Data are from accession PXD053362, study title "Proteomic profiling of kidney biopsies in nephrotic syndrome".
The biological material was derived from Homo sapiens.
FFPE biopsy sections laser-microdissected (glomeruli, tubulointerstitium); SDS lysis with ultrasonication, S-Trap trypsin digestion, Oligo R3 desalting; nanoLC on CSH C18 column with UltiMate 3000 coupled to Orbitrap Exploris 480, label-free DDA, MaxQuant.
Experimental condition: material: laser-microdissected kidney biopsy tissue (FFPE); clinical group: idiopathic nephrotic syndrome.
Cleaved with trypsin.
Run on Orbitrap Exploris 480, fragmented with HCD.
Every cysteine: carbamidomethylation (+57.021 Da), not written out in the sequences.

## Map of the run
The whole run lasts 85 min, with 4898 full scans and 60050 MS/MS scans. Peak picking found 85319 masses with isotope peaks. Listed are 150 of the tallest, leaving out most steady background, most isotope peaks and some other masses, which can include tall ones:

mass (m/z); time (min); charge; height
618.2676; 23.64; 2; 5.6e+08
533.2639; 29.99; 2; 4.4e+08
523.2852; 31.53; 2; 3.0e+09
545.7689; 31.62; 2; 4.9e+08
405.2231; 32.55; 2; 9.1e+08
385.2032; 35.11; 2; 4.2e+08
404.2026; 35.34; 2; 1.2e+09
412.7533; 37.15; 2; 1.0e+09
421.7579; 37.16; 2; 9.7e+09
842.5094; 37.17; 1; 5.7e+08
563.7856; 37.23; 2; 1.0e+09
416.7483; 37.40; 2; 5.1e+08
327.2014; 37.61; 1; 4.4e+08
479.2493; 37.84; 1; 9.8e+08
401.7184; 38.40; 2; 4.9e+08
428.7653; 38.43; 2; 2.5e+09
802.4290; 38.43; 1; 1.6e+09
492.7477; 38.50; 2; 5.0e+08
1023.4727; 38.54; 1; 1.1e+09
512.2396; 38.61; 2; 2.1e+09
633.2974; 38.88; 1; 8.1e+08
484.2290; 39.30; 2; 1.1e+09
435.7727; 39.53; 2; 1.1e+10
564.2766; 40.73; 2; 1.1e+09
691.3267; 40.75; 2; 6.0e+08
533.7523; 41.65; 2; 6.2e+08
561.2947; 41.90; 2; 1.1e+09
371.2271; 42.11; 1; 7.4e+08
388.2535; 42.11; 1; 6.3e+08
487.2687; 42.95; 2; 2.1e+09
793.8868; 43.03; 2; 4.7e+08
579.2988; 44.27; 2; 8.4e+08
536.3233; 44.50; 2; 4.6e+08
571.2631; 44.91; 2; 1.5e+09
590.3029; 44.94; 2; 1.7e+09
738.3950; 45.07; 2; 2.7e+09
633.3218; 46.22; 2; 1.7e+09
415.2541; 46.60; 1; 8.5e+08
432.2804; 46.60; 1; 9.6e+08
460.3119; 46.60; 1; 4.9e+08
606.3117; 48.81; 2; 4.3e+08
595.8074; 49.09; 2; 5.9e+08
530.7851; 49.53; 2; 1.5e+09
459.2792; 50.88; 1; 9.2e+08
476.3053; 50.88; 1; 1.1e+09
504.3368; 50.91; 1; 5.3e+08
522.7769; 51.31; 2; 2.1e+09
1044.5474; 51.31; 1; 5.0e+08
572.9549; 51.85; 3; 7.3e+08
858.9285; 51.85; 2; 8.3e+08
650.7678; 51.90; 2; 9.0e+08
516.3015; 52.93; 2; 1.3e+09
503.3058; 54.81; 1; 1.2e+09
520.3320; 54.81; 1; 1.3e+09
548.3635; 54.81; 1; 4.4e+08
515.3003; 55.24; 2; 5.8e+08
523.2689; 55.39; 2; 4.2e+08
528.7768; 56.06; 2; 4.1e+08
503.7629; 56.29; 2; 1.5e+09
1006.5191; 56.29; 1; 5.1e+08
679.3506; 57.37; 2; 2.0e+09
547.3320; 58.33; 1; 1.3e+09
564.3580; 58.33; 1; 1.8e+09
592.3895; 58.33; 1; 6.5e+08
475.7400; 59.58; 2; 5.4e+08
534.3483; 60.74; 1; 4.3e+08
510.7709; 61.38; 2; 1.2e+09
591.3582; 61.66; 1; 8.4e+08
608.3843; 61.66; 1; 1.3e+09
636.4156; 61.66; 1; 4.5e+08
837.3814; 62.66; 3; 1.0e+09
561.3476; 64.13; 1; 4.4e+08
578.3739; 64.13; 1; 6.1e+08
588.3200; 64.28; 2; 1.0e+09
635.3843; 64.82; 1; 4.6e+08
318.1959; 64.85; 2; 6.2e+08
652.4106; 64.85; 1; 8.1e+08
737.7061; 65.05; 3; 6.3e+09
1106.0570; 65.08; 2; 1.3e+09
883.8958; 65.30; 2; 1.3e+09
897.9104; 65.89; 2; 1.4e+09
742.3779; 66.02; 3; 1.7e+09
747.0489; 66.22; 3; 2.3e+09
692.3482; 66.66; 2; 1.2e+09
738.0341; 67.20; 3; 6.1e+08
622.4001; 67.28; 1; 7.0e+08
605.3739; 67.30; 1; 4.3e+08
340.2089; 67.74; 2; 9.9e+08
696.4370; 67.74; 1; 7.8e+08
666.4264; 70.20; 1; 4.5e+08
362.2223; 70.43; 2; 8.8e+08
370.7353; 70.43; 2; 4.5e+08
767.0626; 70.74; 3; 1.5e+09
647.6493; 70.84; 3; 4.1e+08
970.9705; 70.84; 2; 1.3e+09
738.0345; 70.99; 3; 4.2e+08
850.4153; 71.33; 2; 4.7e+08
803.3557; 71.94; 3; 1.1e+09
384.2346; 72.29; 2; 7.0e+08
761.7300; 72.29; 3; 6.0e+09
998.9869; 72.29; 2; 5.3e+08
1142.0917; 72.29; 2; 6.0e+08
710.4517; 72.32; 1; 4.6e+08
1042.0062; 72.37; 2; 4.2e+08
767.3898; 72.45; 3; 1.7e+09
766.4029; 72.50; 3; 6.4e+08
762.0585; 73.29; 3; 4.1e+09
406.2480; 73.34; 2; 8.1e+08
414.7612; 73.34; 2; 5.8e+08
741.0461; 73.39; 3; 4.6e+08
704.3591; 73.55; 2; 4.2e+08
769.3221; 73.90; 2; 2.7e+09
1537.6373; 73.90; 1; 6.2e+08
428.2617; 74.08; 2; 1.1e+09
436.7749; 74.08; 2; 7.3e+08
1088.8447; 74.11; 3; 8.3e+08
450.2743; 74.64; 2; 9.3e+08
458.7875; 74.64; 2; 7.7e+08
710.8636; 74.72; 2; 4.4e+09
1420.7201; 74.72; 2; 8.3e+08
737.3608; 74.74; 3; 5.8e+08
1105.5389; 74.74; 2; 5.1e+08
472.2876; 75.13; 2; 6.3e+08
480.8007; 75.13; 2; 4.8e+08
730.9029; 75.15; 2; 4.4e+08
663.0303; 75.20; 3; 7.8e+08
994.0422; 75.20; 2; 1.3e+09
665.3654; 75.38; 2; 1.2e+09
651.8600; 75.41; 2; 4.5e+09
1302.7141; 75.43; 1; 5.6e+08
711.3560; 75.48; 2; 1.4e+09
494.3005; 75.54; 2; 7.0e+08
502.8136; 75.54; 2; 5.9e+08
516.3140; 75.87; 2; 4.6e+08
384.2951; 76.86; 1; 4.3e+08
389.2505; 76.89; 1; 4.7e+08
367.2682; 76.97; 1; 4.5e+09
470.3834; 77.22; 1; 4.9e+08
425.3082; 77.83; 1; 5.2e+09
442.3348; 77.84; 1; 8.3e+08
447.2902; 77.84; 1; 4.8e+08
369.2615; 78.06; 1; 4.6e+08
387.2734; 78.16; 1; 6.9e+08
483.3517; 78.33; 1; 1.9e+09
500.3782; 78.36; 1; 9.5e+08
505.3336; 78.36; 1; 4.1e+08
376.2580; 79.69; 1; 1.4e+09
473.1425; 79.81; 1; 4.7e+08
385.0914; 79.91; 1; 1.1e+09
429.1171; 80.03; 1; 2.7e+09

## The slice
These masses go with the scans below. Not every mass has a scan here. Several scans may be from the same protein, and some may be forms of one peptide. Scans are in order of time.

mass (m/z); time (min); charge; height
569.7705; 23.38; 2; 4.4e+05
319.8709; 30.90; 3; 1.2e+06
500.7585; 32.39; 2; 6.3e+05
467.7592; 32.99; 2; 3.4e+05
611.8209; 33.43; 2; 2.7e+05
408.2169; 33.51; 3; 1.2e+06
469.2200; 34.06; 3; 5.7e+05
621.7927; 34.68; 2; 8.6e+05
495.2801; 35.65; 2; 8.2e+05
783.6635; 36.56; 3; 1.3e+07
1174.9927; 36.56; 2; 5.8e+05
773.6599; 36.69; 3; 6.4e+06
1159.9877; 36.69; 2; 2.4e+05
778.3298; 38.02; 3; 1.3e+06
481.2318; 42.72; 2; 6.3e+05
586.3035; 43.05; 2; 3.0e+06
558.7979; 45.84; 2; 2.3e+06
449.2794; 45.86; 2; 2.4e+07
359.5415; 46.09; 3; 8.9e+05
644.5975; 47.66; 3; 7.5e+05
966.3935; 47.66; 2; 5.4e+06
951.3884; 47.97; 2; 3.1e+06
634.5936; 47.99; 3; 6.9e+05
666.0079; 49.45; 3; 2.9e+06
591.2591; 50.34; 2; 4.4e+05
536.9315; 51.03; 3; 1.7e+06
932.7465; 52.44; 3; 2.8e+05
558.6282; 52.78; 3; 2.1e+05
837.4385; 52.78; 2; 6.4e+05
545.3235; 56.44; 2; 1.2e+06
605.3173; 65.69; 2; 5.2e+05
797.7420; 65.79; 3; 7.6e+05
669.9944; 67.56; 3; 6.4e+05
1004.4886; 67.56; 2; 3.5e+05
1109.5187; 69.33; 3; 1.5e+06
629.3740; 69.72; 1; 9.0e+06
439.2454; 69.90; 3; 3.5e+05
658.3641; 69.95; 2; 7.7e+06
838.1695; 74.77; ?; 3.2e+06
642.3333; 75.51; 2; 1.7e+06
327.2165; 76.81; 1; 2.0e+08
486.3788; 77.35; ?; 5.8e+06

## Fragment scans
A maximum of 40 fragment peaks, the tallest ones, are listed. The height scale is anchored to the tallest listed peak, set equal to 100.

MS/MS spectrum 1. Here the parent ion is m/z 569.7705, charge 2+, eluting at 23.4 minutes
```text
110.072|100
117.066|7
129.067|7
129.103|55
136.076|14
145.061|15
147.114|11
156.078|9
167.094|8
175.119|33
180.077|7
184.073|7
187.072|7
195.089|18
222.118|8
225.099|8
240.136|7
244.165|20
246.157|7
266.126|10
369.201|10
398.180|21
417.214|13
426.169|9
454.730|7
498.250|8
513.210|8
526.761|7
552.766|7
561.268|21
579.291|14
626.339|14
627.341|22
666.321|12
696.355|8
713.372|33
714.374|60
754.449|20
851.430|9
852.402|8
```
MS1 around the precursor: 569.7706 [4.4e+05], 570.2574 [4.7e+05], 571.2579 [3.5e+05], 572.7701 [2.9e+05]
Ranked matches:
1) SGSGHSSGLGHR 80%
Annotation: 175.119 -> y1, 369.201 -> y3, 626.339 -> y6, 713.372 -> y7, 145.061 -> b2, 513.210 -> b6, 117.066 -> a2, 110.072 -> immonium H

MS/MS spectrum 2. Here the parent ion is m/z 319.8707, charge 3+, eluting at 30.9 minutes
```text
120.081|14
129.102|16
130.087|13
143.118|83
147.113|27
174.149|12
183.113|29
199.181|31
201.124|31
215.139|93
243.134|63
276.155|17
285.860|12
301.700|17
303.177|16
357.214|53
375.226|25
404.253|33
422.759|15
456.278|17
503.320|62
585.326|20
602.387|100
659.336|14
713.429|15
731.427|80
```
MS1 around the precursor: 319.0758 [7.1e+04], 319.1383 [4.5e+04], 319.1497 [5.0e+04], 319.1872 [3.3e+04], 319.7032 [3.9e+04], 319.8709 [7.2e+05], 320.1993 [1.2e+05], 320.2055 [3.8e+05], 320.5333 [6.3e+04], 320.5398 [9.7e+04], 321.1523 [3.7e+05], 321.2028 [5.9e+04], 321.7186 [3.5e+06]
Ranked matches: no peptide assigned

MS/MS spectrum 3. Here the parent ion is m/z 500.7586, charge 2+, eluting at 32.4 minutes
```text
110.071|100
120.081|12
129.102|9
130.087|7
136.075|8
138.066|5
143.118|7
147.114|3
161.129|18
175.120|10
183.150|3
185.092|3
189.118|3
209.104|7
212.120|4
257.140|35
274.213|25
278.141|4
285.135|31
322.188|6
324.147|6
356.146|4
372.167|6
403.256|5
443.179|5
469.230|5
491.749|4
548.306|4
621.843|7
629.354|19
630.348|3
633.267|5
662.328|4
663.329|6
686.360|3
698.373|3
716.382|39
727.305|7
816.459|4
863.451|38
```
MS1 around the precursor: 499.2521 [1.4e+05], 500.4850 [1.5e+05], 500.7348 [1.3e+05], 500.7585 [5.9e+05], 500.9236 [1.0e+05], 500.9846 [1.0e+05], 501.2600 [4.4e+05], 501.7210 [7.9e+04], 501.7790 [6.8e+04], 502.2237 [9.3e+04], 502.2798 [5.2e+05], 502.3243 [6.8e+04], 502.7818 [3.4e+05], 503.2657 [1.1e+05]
Ranked matches: unknown

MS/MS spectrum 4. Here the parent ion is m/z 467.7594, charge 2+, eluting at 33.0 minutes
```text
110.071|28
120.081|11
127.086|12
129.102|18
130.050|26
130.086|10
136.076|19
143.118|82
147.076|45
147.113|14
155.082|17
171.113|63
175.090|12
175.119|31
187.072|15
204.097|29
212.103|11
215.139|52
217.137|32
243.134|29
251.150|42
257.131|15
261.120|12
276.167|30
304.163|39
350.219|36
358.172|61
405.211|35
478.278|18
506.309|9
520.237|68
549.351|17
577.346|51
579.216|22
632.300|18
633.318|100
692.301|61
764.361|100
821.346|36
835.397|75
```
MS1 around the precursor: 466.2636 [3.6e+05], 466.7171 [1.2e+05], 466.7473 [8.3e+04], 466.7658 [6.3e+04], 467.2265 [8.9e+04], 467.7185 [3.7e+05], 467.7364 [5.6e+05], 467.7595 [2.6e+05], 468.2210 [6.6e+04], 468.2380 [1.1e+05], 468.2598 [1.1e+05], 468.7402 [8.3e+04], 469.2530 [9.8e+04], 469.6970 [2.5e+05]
Ranked matches:
1) LHVVGAPGGQ 99%
Annotation: 147.076 -> y1, 204.097 -> y2, 261.120 -> y3, 358.172 -> y4, 251.150 -> b2, 350.219 -> b3, 506.309 -> b5, 577.346 -> b6, 130.050 -> y1-NH3, 187.072 -> y2-NH3, 549.351 -> a6, 212.103 -> PGG internal, 110.071 -> immonium H

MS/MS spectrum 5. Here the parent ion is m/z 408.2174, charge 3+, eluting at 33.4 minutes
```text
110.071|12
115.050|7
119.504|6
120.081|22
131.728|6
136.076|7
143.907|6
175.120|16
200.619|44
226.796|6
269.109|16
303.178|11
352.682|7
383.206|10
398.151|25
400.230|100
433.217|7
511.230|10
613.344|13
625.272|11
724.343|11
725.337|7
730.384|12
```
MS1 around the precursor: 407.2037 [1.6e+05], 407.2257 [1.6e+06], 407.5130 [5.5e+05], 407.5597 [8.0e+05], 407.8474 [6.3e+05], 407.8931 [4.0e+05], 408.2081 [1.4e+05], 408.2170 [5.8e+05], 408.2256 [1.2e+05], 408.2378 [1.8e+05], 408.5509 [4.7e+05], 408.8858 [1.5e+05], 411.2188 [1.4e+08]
Ranked matches:
1) MHELVGGVPQR 99%
Annotation: 175.120 -> y1, 303.178 -> y2, 400.230 -> y3, 200.619 -> y3²⁺, 613.344 -> y6, 269.109 -> b2, 398.151 -> b3, 511.230 -> b4, 724.343 -> b7, 383.206 -> y3-NH3, 115.050 -> GG internal, 110.071 -> immonium H

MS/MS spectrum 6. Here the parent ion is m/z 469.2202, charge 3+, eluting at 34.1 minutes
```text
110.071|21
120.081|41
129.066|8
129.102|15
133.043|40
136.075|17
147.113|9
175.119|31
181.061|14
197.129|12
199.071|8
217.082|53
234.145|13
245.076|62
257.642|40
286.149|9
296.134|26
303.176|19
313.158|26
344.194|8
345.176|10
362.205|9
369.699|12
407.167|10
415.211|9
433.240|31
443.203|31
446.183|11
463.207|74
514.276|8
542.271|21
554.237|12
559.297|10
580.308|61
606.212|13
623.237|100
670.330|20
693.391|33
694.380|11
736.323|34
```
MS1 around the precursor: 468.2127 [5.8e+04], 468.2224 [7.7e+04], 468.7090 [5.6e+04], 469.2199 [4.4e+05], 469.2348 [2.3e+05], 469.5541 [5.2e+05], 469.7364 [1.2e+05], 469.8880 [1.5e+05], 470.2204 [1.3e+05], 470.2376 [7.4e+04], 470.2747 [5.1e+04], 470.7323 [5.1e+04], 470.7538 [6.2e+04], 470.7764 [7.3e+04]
Ranked matches:
1) GTHFVQLCCQR 99%
Annotation: 175.119 -> y1, 303.176 -> y2, 463.207 -> y3, 623.237 -> y4, 736.323 -> y5, 296.134 -> b3, 443.203 -> b4, 542.271 -> b5, 670.330 -> b6, 286.149 -> y2-NH3, 446.183 -> y3-NH3, 606.212 -> y4-NH3, 415.211 -> a4, 514.276 -> a5, 110.071 -> immonium H, 120.081 -> immonium F, 133.043 -> immonium C(cam)

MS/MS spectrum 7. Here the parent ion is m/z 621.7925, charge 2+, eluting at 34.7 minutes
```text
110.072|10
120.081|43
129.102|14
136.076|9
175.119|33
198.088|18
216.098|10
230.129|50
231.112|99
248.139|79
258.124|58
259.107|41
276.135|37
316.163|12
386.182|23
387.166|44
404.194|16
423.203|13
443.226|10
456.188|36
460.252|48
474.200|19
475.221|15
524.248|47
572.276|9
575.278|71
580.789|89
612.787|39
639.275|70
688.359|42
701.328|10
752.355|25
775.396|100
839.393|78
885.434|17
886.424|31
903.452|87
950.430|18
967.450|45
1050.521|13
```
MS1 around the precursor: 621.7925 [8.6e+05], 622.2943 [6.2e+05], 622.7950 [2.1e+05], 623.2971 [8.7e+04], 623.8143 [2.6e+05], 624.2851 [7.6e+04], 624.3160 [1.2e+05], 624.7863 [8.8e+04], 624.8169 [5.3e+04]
Ranked matches:
1) QFQSLDTTM(+15.99)R 99%
Annotation: 175.119 -> y1, 423.203 -> y3, 524.248 -> y4, 639.275 -> y5, 752.355 -> y6, 839.393 -> y7, 967.450 -> y8, 276.135 -> b2, 404.194 -> b3, 460.252 -> y4-CH4SO, 575.278 -> y5-CH4SO, 688.359 -> y6-CH4SO, 775.396 -> y7-CH4SO, 903.452 -> y8-CH4SO, 950.430 -> y8-NH3, 475.221 -> y8-H2O²⁺, 1050.521 -> y9-CH4SO, 258.124 -> b2-H2O, 259.107 -> b2-NH3, 386.182 -> b3-H2O, 387.166 -> b3-NH3, 474.200 -> b4-NH3, 701.328 -> b6-H2O, 248.139 -> a2, 612.787 -> precursor-H2O²⁺, 198.088 -> QS-H2O internal, 216.098 -> QS internal, 120.081 -> immonium F

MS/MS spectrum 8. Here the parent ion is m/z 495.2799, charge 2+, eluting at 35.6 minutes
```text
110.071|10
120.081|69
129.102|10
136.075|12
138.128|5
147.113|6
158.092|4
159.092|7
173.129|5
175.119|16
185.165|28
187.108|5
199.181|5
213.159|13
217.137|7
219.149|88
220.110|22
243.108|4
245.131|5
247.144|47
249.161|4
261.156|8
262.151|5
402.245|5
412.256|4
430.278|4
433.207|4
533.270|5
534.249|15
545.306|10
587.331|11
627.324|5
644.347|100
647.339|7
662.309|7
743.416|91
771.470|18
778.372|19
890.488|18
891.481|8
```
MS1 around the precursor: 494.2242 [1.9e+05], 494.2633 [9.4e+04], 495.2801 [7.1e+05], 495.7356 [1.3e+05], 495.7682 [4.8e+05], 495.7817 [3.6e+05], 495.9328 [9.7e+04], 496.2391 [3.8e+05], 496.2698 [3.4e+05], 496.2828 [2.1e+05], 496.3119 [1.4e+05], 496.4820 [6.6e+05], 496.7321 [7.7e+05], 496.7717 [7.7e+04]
Ranked matches:
1) VFVGGQINR 99%
Annotation: 175.119 -> y1, 402.245 -> y3, 587.331 -> y5, 644.347 -> y6, 743.416 -> y7, 890.488 -> y8, 247.144 -> b2, 158.092 -> y1-NH3, 627.324 -> y6-NH3, 219.149 -> a2, 243.108 -> GGQ internal, 120.081 -> immonium F

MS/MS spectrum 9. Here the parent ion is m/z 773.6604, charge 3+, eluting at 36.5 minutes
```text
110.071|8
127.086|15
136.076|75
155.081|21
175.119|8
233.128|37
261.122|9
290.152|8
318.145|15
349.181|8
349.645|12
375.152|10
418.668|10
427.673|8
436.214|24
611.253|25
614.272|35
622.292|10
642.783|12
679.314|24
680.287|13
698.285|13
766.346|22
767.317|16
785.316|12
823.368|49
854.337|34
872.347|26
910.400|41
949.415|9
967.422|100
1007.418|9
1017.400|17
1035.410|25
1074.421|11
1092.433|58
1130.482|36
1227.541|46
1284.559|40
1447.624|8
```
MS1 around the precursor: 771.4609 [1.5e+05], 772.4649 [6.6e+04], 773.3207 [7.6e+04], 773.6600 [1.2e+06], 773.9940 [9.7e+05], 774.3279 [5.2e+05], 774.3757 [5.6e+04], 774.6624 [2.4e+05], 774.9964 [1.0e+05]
Ranked matches:
1) HGSGSGQSSSYGPYGSGSGWSSSR 99%
Annotation: 175.119 -> y1, 349.181 -> y3, 436.214 -> y4, 622.292 -> y5, 679.314 -> y6, 766.346 -> y7, 823.368 -> y8, 910.400 -> y9, 967.422 -> y10, 1130.482 -> y11, 1227.541 -> y12, 614.272 -> y12²⁺, 1284.559 -> y13, 642.783 -> y13²⁺, 1447.624 -> y14, 611.253 -> b7, 698.285 -> b8, 349.645 -> b8²⁺, 785.316 -> b9, 872.347 -> b10, 1035.410 -> b11, 1092.433 -> b12, 949.415 -> y10-H2O, 854.337 -> b10-H2O, 427.673 -> b10-H2O²⁺, 1017.400 -> b11-H2O, 1074.421 -> b12-H2O, 1007.418 -> a11, 127.086 -> GP-CO internal, 155.081 -> GP internal, 233.128 -> PY-CO internal, 261.122 -> PY internal, 318.145 -> YGP internal, 110.071 -> immonium H, 136.076 -> immonium Y

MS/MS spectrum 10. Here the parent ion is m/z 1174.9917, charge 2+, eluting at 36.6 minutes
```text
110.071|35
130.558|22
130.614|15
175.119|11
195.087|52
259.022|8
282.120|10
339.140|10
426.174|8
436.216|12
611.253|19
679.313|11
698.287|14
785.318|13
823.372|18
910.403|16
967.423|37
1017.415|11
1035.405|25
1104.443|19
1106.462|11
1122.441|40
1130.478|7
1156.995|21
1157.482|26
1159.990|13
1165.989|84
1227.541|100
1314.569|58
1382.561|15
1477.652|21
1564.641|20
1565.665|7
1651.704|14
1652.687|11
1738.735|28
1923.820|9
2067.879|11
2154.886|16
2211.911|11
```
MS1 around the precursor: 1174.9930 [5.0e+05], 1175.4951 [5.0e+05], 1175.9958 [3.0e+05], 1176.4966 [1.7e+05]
Ranked matches:
1) HGSGSGQSSSYSPYGSGSGWSSSR 99%
Annotation: 175.119 -> y1, 436.216 -> y4, 679.313 -> y6, 823.372 -> y8, 910.403 -> y9, 967.423 -> y10, 1130.478 -> y11, 1227.541 -> y12, 1314.569 -> y13, 1477.652 -> y14, 1651.704 -> y16, 1738.735 -> y17, 1923.820 -> y19, 2067.879 -> y21, 2154.886 -> y22, 2211.911 -> y23, 1106.462 -> y23²⁺, 195.087 -> b2, 282.120 -> b3, 339.140 -> b4, 426.174 -> b5, 611.253 -> b7, 698.287 -> b8, 785.318 -> b9, 1035.405 -> b11, 1122.441 -> b12, 1382.561 -> b14, 1017.415 -> b11-H2O, 1104.443 -> b12-H2O, 1165.989 -> precursor-H2O²⁺, 110.071 -> immonium H

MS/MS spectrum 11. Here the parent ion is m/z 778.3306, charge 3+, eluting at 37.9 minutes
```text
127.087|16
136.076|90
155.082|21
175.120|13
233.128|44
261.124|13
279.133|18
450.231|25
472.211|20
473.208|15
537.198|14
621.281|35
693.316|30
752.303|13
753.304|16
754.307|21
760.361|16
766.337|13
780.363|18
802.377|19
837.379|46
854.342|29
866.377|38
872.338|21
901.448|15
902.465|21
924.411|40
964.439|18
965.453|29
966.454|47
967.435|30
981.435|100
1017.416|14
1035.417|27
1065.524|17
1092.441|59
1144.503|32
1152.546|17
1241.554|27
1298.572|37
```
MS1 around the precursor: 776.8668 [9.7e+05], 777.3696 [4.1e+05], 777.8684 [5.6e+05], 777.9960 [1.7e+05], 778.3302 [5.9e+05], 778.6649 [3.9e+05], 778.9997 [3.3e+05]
Ranked matches:
1) HGSGSGQSSSYGPYGSGSGWSSSR(+14.02) 30%
Annotation: 450.231 -> y4, 780.363 -> y7, 837.379 -> y8, 924.411 -> y9, 981.435 -> y10, 1144.503 -> y11, 1241.554 -> y12, 621.281 -> y12²⁺, 1298.572 -> y13, 872.338 -> b10, 1035.417 -> b11, 1092.441 -> b12, 766.337 -> y15-NH3²⁺, 854.342 -> b10-H2O, 1017.416 -> b11-H2O, 127.087 -> GP-CO internal, 155.082 -> GP internal, 233.128 -> PY-CO internal, 261.124 -> PY internal, 136.076 -> immonium Y

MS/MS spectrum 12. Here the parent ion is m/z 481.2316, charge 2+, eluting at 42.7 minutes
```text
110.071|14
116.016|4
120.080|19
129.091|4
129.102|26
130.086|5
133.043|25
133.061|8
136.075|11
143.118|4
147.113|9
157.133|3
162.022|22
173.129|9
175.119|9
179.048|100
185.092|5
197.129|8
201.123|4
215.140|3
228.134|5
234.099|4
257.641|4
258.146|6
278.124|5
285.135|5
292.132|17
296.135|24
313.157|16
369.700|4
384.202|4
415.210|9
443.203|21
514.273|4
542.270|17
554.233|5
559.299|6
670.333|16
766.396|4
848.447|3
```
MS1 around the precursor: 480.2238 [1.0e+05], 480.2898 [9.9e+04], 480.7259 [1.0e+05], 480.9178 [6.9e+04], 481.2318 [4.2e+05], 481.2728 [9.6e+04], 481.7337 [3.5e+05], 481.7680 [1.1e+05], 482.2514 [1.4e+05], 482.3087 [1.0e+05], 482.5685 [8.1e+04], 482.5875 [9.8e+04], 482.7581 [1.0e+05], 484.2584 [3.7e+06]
Compared with scan 6, this peptide measures about 444.19 Da lighter. Shared peaks include that scan's b3, b4, b5 and b6. Moved by the same mass: that scan's y4 to 179.048 (y1 here), y5 to 292.132 (y2 here).
Ranked matches:
1) GTHFVQLC 99%
Annotation: 179.048 -> y1, 292.132 -> y2, 296.135 -> b3, 443.203 -> b4, 542.270 -> b5, 670.333 -> b6, 278.124 -> b3-H2O, 415.210 -> a4, 514.273 -> a5, 228.134 -> VQ internal, 285.135 -> HF internal, 384.202 -> HFV internal, 110.071 -> immonium H, 120.080 -> immonium F, 133.043 -> immonium C(cam)

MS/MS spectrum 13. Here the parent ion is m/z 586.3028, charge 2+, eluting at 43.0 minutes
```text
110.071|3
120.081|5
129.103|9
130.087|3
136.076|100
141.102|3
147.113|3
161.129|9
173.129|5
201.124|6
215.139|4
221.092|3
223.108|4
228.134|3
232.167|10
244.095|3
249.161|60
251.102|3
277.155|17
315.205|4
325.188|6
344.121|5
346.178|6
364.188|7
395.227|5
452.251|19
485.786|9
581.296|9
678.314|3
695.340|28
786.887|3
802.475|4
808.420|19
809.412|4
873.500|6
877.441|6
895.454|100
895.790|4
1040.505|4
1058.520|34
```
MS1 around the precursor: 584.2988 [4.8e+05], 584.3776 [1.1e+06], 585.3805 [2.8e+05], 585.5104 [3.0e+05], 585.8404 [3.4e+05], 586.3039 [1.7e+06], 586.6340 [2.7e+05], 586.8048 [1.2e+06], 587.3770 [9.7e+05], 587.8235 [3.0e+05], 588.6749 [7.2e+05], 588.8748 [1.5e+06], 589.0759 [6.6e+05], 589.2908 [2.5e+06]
Ranked matches: no reliable match

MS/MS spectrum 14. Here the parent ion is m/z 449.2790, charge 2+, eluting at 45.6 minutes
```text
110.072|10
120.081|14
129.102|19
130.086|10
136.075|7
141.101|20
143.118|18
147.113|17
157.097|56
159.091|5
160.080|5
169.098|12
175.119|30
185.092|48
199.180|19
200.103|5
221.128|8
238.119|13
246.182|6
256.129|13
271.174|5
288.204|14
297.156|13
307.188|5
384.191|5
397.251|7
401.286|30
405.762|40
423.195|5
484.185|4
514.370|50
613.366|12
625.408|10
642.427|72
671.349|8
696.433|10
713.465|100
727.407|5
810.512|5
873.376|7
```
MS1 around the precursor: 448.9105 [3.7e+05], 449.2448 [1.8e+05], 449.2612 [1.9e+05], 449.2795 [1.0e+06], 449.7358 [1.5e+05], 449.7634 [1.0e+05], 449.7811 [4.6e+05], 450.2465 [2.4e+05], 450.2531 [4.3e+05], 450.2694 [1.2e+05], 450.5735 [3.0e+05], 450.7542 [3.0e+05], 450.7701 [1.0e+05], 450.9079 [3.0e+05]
Ranked matches:
1) SPAQILLR 99%
Annotation: 175.119 -> y1, 288.204 -> y2, 401.286 -> y3, 514.370 -> y4, 642.427 -> y5, 713.465 -> y6, 810.512 -> y7, 405.762 -> y7²⁺, 185.092 -> b2, 256.129 -> b3, 384.191 -> b4, 271.174 -> y2-NH3, 625.408 -> y5-NH3, 696.433 -> y6-NH3, 397.251 -> y7-NH3²⁺, 238.119 -> b3-H2O, 157.097 -> a2, 141.101 -> PA-CO internal, 169.098 -> PA internal, 200.103 -> AQ internal, 297.156 -> PAQ internal

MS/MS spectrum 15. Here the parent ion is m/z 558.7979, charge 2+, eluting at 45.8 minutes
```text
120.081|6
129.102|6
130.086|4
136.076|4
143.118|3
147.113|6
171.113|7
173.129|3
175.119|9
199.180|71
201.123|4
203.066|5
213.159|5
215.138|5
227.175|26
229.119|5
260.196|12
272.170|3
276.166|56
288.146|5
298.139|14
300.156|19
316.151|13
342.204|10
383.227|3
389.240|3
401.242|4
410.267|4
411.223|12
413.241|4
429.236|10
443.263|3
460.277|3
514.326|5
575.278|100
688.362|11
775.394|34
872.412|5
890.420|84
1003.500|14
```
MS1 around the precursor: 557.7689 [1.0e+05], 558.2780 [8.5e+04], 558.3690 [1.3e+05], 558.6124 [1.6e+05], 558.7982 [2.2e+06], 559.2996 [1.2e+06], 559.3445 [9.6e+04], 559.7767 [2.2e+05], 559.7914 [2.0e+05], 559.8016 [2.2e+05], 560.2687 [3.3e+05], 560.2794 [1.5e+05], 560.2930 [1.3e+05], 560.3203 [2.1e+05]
Ranked matches:
1) LLDSLPSDTR 99%
Annotation: 175.119 -> y1, 276.166 -> y2, 575.278 -> y5, 288.146 -> y5²⁺, 688.362 -> y6, 775.394 -> y7, 890.420 -> y8, 1003.500 -> y9, 227.175 -> b2, 342.204 -> b3, 429.236 -> b4, 872.412 -> y8-H2O, 411.223 -> b4-H2O, 199.180 -> a2, 401.242 -> a4, 173.129 -> SL-CO internal, 201.123 -> SL internal, 203.066 -> DS internal, 229.119 -> LD internal, 298.139 -> LDS-H2O internal, 316.151 -> LDS internal

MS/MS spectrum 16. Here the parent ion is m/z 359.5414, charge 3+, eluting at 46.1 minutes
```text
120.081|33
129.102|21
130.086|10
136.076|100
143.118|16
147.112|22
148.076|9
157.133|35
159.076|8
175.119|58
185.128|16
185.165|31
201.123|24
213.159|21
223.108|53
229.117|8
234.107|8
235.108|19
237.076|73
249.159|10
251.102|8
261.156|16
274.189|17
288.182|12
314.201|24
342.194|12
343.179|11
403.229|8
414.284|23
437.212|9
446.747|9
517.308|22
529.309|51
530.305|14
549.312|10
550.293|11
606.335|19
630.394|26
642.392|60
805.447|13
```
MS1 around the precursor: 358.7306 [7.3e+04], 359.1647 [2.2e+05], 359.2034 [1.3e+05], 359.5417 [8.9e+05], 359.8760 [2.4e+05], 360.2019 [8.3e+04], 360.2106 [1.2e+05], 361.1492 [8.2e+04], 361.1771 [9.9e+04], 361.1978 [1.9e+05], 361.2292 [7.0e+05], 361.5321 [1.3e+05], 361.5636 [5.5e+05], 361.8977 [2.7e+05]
Ranked matches:
1) IAAVTAFAANK 80%
Annotation: 147.112 -> y1, 261.156 -> y2, 403.229 -> y4, 550.293 -> y5, 446.747 -> y9²⁺, 185.128 -> b2, 129.102 -> y1-H2O, 130.086 -> y1-NH3, 157.133 -> a2, 120.081 -> immonium F

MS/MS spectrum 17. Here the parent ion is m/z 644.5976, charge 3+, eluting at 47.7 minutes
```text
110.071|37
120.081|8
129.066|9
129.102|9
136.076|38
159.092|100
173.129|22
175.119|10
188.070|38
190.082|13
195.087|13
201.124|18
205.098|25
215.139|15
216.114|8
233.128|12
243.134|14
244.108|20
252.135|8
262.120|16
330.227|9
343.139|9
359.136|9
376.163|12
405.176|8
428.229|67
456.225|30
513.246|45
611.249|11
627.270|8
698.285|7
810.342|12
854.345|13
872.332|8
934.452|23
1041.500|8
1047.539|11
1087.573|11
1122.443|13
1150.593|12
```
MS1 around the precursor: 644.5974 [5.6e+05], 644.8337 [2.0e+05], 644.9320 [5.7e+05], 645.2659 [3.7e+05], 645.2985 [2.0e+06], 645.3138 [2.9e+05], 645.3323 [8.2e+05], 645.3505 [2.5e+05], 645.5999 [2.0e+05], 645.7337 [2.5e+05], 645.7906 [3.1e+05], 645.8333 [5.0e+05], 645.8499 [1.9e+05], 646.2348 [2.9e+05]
Against scan 10, this peptide measures about 417.20 Da lighter. Recurring here: that scan's b2, b7, b8 and b12. Moved by the same mass: scan 10's y6 to 262.120 (y2 here), y12 to 810.342 (y8 here).
Ranked matches:
1) HGSGSGQSSSYSPYGSGSGW 90%
Annotation: 205.098 -> y1, 262.120 -> y2, 810.342 -> y8, 195.087 -> b2, 611.249 -> b7, 698.285 -> b8, 1122.443 -> b12, 244.108 -> y2-H2O, 854.345 -> b10-H2O, 405.176 -> SPYG internal, 110.071 -> immonium H, 136.076 -> immonium Y, 159.092 -> immonium W

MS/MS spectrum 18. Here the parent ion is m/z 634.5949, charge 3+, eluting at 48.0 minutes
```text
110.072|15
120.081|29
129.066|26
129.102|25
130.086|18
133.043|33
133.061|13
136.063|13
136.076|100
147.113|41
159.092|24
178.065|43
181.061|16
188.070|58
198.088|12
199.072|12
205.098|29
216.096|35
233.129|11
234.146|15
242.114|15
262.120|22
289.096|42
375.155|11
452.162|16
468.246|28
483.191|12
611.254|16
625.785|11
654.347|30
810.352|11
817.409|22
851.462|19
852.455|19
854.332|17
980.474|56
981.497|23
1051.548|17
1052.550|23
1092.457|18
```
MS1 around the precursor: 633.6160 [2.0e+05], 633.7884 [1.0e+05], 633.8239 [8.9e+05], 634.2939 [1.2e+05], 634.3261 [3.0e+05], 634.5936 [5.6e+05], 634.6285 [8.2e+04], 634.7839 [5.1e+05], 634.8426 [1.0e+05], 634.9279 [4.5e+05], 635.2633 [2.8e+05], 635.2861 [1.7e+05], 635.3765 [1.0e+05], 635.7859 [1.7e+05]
Relative to scan 9, this peptide measures about 417.20 Da lighter. The peaks in common include that scan's b7. Moved by the same mass: that scan's y5 to 205.098 (y1 here), y6 to 262.120 (y2 here), y12 to 810.352 (y8 here).
Ranked matches:
1) HGSGSGQSSSYGPYGSGSGW 90%
Annotation: 205.098 -> y1, 262.120 -> y2, 810.352 -> y8, 483.191 -> b6, 611.254 -> b7, 854.332 -> b10-H2O, 110.072 -> immonium H, 136.076 -> immonium Y, 159.092 -> immonium W

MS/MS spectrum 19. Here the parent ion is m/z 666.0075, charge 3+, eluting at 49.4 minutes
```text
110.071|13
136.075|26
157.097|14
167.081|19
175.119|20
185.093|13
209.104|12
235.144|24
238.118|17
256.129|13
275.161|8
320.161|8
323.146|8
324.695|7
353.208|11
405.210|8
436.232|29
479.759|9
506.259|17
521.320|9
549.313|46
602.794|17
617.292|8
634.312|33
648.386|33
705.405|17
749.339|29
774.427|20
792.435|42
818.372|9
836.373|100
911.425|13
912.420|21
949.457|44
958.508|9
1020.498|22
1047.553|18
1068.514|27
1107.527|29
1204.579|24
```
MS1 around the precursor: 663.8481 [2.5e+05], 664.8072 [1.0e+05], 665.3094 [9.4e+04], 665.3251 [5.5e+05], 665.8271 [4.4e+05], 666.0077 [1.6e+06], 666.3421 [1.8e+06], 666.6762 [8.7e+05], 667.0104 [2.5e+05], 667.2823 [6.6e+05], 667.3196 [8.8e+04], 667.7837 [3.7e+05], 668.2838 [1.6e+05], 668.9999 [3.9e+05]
Ranked matches:
1) HANLLVGSPSALSDQTTER 99%
Annotation: 175.119 -> y1, 405.210 -> y3, 506.259 -> y4, 634.312 -> y5, 749.339 -> y6, 836.373 -> y7, 949.457 -> y8, 1020.498 -> y9, 1107.527 -> y10, 1204.579 -> y11, 602.794 -> y11²⁺, 209.104 -> b2, 323.146 -> b3, 436.232 -> b4, 549.313 -> b5, 275.161 -> b5²⁺, 648.386 -> b6, 324.695 -> b6²⁺, 705.405 -> b7, 353.208 -> b7²⁺, 792.435 -> b8, 1047.553 -> b11, 617.292 -> y5-NH3, 818.372 -> y7-H2O, 774.427 -> b8-H2O, 958.508 -> b10-H2O, 479.759 -> b10-H2O²⁺, 521.320 -> a5, 157.097 -> VG internal, 167.081 -> SP-H2O internal, 185.093 -> SP internal, 238.118 -> PSA-H2O internal, 256.129 -> PSA internal, 110.071 -> immonium H

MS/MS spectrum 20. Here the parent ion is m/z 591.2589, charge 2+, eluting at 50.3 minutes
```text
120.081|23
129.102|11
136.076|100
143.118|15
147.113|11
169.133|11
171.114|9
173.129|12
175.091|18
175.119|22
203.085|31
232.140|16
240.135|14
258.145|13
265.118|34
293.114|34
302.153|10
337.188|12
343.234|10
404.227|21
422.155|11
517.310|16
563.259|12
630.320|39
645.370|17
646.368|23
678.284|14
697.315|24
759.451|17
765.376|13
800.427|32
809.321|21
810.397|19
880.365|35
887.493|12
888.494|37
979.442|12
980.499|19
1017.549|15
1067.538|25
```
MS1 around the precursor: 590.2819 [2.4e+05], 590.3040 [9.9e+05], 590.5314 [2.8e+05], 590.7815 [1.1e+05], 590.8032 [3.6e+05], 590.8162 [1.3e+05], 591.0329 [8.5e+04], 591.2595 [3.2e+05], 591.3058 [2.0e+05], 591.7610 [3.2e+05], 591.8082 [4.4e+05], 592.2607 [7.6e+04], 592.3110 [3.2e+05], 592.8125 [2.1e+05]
Ranked matches:
1) MAVAMDLCDR 99%
Annotation: 175.119 -> y1, 563.259 -> y4, 678.284 -> y5, 809.321 -> y6, 880.365 -> y7, 979.442 -> y8, 203.085 -> b2, 302.153 -> b3, 175.091 -> a2

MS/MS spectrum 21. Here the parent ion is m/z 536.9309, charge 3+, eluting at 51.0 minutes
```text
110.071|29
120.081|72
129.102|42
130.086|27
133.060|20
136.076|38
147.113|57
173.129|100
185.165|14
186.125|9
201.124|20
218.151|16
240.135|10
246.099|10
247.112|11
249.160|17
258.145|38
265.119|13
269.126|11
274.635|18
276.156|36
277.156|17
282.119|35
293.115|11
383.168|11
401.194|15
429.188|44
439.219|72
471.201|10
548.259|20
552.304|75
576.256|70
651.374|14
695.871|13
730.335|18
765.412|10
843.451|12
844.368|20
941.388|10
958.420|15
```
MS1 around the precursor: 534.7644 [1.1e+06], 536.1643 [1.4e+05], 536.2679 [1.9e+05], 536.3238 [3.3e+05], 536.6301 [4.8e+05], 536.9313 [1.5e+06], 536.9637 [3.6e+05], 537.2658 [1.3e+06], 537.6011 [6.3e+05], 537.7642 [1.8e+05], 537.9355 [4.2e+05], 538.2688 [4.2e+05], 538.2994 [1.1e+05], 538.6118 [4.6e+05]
Ranked matches:
1) GSHFFPGNNVIYEK 99%
Annotation: 147.113 -> y1, 276.156 -> y2, 439.219 -> y3, 552.304 -> y4, 651.374 -> y5, 765.412 -> y6, 282.119 -> b3, 429.188 -> b4, 576.256 -> b5, 730.335 -> b7, 844.368 -> b8, 958.420 -> b9, 129.102 -> y1-H2O, 130.086 -> y1-NH3, 258.145 -> y2-H2O, 941.388 -> b9-NH3, 471.201 -> b9-NH3²⁺, 401.194 -> a4, 548.259 -> a5, 249.160 -> IY-CO internal, 265.119 -> YE-CO internal, 269.126 -> PGN internal, 277.156 -> IY internal, 293.115 -> YE internal, 383.168 -> PGNN internal, 110.071 -> immonium H, 120.081 -> immonium F, 136.076 -> immonium Y

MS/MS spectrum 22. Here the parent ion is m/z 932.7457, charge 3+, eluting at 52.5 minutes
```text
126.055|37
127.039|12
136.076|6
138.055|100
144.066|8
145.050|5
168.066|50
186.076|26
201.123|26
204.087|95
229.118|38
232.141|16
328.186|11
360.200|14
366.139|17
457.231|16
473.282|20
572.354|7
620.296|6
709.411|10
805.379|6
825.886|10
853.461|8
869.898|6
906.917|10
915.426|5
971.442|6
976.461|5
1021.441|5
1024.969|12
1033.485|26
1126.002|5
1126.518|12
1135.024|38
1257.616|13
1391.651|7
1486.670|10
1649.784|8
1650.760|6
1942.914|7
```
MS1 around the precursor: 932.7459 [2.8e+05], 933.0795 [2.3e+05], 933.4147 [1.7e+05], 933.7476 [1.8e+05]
Ranked matches:
1) DIVEYYNDSNGSHVLQGR, carrying an N-glycan of composition HexNAc2Hex2 (+730.264 Da) at an undetermined site 90%
Annotation: 232.141 -> y2, 360.200 -> y3, 473.282 -> y4, 572.354 -> y5, 709.411 -> y6, 853.461 -> y8, 805.379 -> y14²⁺, 869.898 -> y15²⁺, 229.118 -> b2, 328.186 -> b3, 457.231 -> b4, 620.296 -> b5, 201.123 -> a2, 138.055 -> oxonium HexNAc fragment, 144.066 -> oxonium HexNAc fragment, 168.066 -> oxonium HexNAc-2H2O, 186.076 -> oxonium HexNAc-H2O, 204.087 -> oxonium HexNAc, 366.139 -> oxonium HexHexNAc, 1033.485 -> Y0²⁺, 1135.024 -> Y1²⁺, 136.076 -> immonium Y

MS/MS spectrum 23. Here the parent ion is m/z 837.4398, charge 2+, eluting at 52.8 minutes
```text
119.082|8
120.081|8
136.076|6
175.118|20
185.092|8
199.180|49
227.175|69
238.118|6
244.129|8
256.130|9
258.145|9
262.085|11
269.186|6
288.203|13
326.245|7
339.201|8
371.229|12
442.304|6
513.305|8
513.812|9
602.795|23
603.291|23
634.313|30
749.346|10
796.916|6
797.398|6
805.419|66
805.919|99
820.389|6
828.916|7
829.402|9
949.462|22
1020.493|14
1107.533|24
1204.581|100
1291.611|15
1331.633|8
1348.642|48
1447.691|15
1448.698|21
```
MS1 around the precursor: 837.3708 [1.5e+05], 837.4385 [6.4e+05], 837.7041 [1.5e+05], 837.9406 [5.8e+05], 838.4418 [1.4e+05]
Relative to scan 19, the neutral mass is about 322.14 Da lighter. Shared peaks include scan 19's y1, y5, y6, y8, y9, y10, y11 and y11²⁺. Shifted by that mass: scan 19's b5 to 227.175 (b2 here), b6 to 326.245 (b3 here).
Ranked matches:
1) LLVGSPSALSDQTTER 99%
Annotation: 175.118 -> y1, 634.313 -> y5, 749.346 -> y6, 949.462 -> y8, 1020.493 -> y9, 1107.533 -> y10, 1204.581 -> y11, 602.795 -> y11²⁺, 1291.611 -> y12, 1348.642 -> y13, 1447.691 -> y14, 227.175 -> b2, 326.245 -> b3, 1331.633 -> y13-NH3, 199.180 -> a2, 828.916 -> precursor-NH3²⁺, 185.092 -> SP internal, 238.118 -> PSA-H2O internal, 244.129 -> VGS internal, 256.130 -> PSA internal, 603.291 -> y11²⁺ 13C, 1448.698 -> y14 13C

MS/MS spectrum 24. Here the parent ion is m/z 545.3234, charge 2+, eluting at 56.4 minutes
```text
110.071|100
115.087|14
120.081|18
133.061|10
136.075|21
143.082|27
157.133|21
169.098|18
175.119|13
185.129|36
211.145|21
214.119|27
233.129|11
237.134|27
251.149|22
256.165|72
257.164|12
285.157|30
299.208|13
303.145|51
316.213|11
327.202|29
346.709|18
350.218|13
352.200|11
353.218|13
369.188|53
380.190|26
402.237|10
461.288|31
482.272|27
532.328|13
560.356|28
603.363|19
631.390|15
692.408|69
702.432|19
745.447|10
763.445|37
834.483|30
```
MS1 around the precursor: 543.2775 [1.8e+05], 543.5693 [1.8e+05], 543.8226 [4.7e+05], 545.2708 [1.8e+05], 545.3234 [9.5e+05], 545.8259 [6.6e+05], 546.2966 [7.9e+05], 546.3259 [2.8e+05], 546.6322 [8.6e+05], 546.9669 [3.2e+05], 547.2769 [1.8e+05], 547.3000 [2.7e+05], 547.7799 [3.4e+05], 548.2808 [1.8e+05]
Ranked matches:
1) AAIAAPILHVN 99%
Annotation: 133.061 -> y1, 369.188 -> y3, 482.272 -> y4, 692.408 -> y6, 346.709 -> y6²⁺, 763.445 -> y7, 834.483 -> y8, 143.082 -> b2, 256.165 -> b3, 327.202 -> b4, 214.119 -> y2-H2O, 115.087 -> a2, 299.208 -> a4, 157.133 -> AI-CO internal, 169.098 -> AP internal, 185.129 -> AI internal, 211.145 -> PI internal, 237.134 -> HV internal, 251.149 -> LH internal, 350.218 -> LHV internal, 353.218 -> IAAP internal, 461.288 -> PILH internal, 560.356 -> PILHV internal, 110.071 -> immonium H

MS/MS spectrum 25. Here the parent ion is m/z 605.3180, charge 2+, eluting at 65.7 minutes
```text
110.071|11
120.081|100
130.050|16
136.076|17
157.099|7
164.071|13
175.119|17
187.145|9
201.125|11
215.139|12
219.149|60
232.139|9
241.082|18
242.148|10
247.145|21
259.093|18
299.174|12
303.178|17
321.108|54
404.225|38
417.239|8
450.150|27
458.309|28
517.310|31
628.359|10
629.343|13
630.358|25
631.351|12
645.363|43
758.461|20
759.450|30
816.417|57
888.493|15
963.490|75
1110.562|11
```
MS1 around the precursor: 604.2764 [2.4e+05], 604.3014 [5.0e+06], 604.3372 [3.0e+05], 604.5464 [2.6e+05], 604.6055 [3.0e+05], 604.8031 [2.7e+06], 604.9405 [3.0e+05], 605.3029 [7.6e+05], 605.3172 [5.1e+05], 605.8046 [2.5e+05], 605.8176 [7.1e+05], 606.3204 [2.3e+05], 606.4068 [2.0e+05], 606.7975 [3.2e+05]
Ranked matches:
1) VFFGEGDGIIR 99%
Annotation: 175.119 -> y1, 458.309 -> y4, 630.358 -> y6, 816.417 -> y8, 963.490 -> y9, 1110.562 -> y10, 247.145 -> b2, 219.149 -> a2, 120.081 -> immonium F

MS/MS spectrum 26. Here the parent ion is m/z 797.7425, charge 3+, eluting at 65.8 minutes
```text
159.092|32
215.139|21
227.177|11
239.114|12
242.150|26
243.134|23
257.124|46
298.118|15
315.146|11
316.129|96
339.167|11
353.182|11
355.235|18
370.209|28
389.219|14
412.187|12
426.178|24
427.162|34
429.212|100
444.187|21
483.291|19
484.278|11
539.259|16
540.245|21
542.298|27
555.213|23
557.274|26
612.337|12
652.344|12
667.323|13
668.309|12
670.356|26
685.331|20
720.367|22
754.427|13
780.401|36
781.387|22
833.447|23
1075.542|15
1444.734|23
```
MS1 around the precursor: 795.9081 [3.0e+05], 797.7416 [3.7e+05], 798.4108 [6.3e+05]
Ranked matches:
1) LEGPLAAAHSPGPCTVLYEGPVR 60%
Annotation: 720.367 -> y6, 833.447 -> y7, 1444.734 -> y13, 243.134 -> b2, 215.139 -> a2

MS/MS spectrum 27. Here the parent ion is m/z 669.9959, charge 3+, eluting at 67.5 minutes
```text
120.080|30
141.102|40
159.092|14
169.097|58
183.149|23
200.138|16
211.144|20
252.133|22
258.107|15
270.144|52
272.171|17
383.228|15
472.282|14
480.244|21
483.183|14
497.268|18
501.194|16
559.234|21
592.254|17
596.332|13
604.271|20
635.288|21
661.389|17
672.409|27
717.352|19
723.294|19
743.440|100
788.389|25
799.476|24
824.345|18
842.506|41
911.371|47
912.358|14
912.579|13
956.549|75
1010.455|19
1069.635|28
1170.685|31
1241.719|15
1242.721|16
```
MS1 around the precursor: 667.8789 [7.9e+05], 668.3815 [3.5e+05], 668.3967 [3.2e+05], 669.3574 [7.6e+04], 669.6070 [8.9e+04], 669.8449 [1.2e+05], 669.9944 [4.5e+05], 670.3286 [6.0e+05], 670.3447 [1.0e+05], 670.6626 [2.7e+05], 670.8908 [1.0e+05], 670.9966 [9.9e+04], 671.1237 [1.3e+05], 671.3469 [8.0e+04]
Ranked matches:
1) FAQEQIAPLVSTMDENSK 90%
Annotation: 592.254 -> y5, 723.294 -> y6, 824.345 -> y7, 911.371 -> y8, 604.271 -> b5, 717.352 -> b6, 788.389 -> b7, 120.080 -> immonium F

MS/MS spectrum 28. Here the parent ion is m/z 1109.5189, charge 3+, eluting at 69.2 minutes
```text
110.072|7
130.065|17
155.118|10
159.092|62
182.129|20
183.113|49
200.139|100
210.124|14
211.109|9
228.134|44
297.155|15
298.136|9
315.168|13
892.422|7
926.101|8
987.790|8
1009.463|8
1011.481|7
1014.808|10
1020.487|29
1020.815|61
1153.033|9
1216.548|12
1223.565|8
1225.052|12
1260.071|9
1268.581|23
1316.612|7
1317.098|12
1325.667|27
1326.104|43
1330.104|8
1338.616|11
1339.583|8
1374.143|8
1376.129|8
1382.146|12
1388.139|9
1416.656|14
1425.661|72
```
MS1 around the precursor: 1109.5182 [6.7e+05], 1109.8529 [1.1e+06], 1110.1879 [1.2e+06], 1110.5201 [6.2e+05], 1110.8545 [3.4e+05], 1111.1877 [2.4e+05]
Ranked matches: no confident match

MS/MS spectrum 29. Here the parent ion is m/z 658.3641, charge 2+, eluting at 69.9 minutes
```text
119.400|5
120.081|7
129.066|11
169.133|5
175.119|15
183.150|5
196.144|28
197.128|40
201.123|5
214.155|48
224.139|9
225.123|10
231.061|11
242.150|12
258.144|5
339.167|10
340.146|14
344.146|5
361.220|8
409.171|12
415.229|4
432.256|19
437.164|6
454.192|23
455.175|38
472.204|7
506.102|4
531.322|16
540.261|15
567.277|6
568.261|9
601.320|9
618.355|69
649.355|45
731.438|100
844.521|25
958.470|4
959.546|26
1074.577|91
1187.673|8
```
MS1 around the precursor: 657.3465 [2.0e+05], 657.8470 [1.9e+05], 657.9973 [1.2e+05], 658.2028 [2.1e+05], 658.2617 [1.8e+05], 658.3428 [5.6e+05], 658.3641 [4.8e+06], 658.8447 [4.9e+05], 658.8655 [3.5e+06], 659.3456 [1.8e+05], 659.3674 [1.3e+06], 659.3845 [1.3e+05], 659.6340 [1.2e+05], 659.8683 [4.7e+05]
Ranked matches:
1) QIDDILSVASVR 99%
Annotation: 175.119 -> y1, 361.220 -> y3, 432.256 -> y4, 531.322 -> y5, 618.355 -> y6, 731.438 -> y7, 844.521 -> y8, 959.546 -> y9, 1074.577 -> y10, 1187.673 -> y11, 242.150 -> b2, 472.204 -> b4, 415.229 -> y4-NH3, 601.320 -> y6-NH3, 224.139 -> b2-H2O, 225.123 -> b2-NH3, 339.167 -> b3-H2O, 340.146 -> b3-NH3, 454.192 -> b4-H2O, 455.175 -> b4-NH3, 567.277 -> b5-H2O, 568.261 -> b5-NH3, 214.155 -> a2, 649.355 -> precursor-H2O²⁺, 201.123 -> LS internal, 231.061 -> DD internal, 258.144 -> SVA internal, 344.146 -> IDD internal

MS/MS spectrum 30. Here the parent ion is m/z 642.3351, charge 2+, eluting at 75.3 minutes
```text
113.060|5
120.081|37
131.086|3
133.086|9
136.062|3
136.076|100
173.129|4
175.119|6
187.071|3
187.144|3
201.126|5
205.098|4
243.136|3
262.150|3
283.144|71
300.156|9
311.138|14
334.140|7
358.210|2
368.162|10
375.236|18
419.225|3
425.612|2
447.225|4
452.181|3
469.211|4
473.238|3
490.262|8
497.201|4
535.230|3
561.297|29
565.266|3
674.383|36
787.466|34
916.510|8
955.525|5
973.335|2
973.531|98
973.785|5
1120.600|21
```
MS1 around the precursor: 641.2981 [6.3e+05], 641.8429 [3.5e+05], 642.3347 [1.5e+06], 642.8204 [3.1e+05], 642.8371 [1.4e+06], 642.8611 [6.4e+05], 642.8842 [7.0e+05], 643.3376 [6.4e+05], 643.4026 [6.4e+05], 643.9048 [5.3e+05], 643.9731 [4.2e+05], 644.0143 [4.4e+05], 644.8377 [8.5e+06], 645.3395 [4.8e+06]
Ranked matches:
1) YFGELLADLSR 99%
Annotation: 175.119 -> y1, 262.150 -> y2, 375.236 -> y3, 490.262 -> y4, 561.297 -> y5, 674.383 -> y6, 787.466 -> y7, 916.510 -> y8, 973.531 -> y9, 1120.600 -> y10, 311.138 -> b2, 368.162 -> b3, 497.201 -> b4, 358.210 -> y3-NH3, 473.238 -> y4-NH3, 955.525 -> y9-H2O, 283.144 -> a2, 469.211 -> a4, 187.071 -> GE internal, 205.098 -> FG internal, 300.156 -> GEL internal, 334.140 -> FGE internal, 447.225 -> FGEL internal, 120.081 -> immonium F, 136.076 -> immonium Y

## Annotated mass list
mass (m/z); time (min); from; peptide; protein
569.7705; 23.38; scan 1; SGSGHSSGLGHR (uncertain); HRNR, a contaminant, if the peptide is right
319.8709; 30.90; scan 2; unknown; -
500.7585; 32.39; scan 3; unknown; -
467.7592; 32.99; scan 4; LHVVGAPGGQ; SUOX
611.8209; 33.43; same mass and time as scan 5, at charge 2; MHELVGGVPQR; FAM151A
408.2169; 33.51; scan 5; MHELVGGVPQR; FAM151A
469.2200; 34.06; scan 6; GTHFVQLCCQR; MCCC2
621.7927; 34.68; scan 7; QFQSLDTTM(+15.99)R; FTCD
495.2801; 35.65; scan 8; VFVGGQINR; SLC12A3
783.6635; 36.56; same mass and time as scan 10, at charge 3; HGSGSGQSSSYSPYGSGSGWSSSR; HRNR, a contaminant
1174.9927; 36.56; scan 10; HGSGSGQSSSYSPYGSGSGWSSSR; HRNR, a contaminant
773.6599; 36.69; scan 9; HGSGSGQSSSYGPYGSGSGWSSSR; HRNR, a contaminant
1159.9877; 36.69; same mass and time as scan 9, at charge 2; HGSGSGQSSSYGPYGSGSGWSSSR; HRNR, a contaminant
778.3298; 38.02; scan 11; HGSGSGQSSSYGPYGSGSGWSSSR(+14.02) (only a guess); HRNR, a contaminant, if the peptide is right
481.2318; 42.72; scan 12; GTHFVQLC; MCCC2
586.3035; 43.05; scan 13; unknown; -
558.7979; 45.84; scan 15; LLDSLPSDTR; SERPING1
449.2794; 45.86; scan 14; SPAQILLR; AKR1A1 (or a close relative)
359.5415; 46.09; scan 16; IAAVTAFAANK (uncertain); AOX1, if the peptide is right
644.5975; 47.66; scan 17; HGSGSGQSSSYSPYGSGSGW; HRNR, a contaminant
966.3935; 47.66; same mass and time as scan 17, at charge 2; HGSGSGQSSSYSPYGSGSGW; HRNR, a contaminant
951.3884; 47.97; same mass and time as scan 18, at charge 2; HGSGSGQSSSYGPYGSGSGW; HRNR, a contaminant
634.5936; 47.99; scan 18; HGSGSGQSSSYGPYGSGSGW; HRNR, a contaminant
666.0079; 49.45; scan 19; HANLLVGSPSALSDQTTER; ASPDH
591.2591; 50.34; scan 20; MAVAMDLCDR; SIAE
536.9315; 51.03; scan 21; GSHFFPGNNVIYEK; POF1B
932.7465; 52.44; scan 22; DIVEYYNDSNGSHVLQGR and an N-glycan of composition HexNAc2Hex2 (+730.264 Da), position not fixed by the fragments; AZGP1
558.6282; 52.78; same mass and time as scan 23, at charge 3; LLVGSPSALSDQTTER; ASPDH
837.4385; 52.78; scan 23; LLVGSPSALSDQTTER; ASPDH
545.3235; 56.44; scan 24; AAIAAPILHVN; GGT5
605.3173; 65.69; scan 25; VFFGEGDGIIR; AOX1
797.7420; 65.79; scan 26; LEGPLAAAHSPGPCTVLYEGPVR (uncertain); ASPDH, if the peptide is right
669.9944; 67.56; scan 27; FAQEQIAPLVSTMDENSK; ACADSB
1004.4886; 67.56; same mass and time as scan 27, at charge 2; FAQEQIAPLVSTMDENSK; ACADSB
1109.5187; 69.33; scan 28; unknown; -
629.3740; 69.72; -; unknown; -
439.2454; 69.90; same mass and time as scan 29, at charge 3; QIDDILSVASVR; AKR1A1
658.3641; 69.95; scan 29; QIDDILSVASVR; AKR1A1
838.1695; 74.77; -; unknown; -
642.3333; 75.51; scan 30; YFGELLADLSR; POF1B
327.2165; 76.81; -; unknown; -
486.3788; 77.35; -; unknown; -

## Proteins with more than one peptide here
- Scans 6 and 12: 2 peptides of Methylcrotonoyl-CoA carboxylase beta chain, mitochondrial (MCCC2, Q9HCC0). These scans cover residues 384-394 of its 563 residues.
- Scans 9, 10, 17 and 18: 4 peptides of Hornerin (HRNR, Q86YZ3), a common contaminant. These scans cover residues 1484-1507 and 1954-1977 of its 2850 residues. Scans 1 and 11 may belong here too.
- Scans 14 and 29: 2 peptides of Aldo-keto reductase family 1 member A1 (AKR1A1, P14550). These scans cover residues 168-179 and 244-251 of its 325 residues. 1 of the peptides could also come from a close relative.
- Scans 19 and 23: 2 peptides of Aspartate dehydrogenase domain-containing protein (ASPDH, A6ND91). These scans cover residues 90-108 of its 283 residues. Scan 26 may belong here too.
- Scans 21 and 30: 2 peptides of Protein POF1B (POF1B, Q8WVV4). These scans cover residues 155-168 and 256-266 of its 589 residues.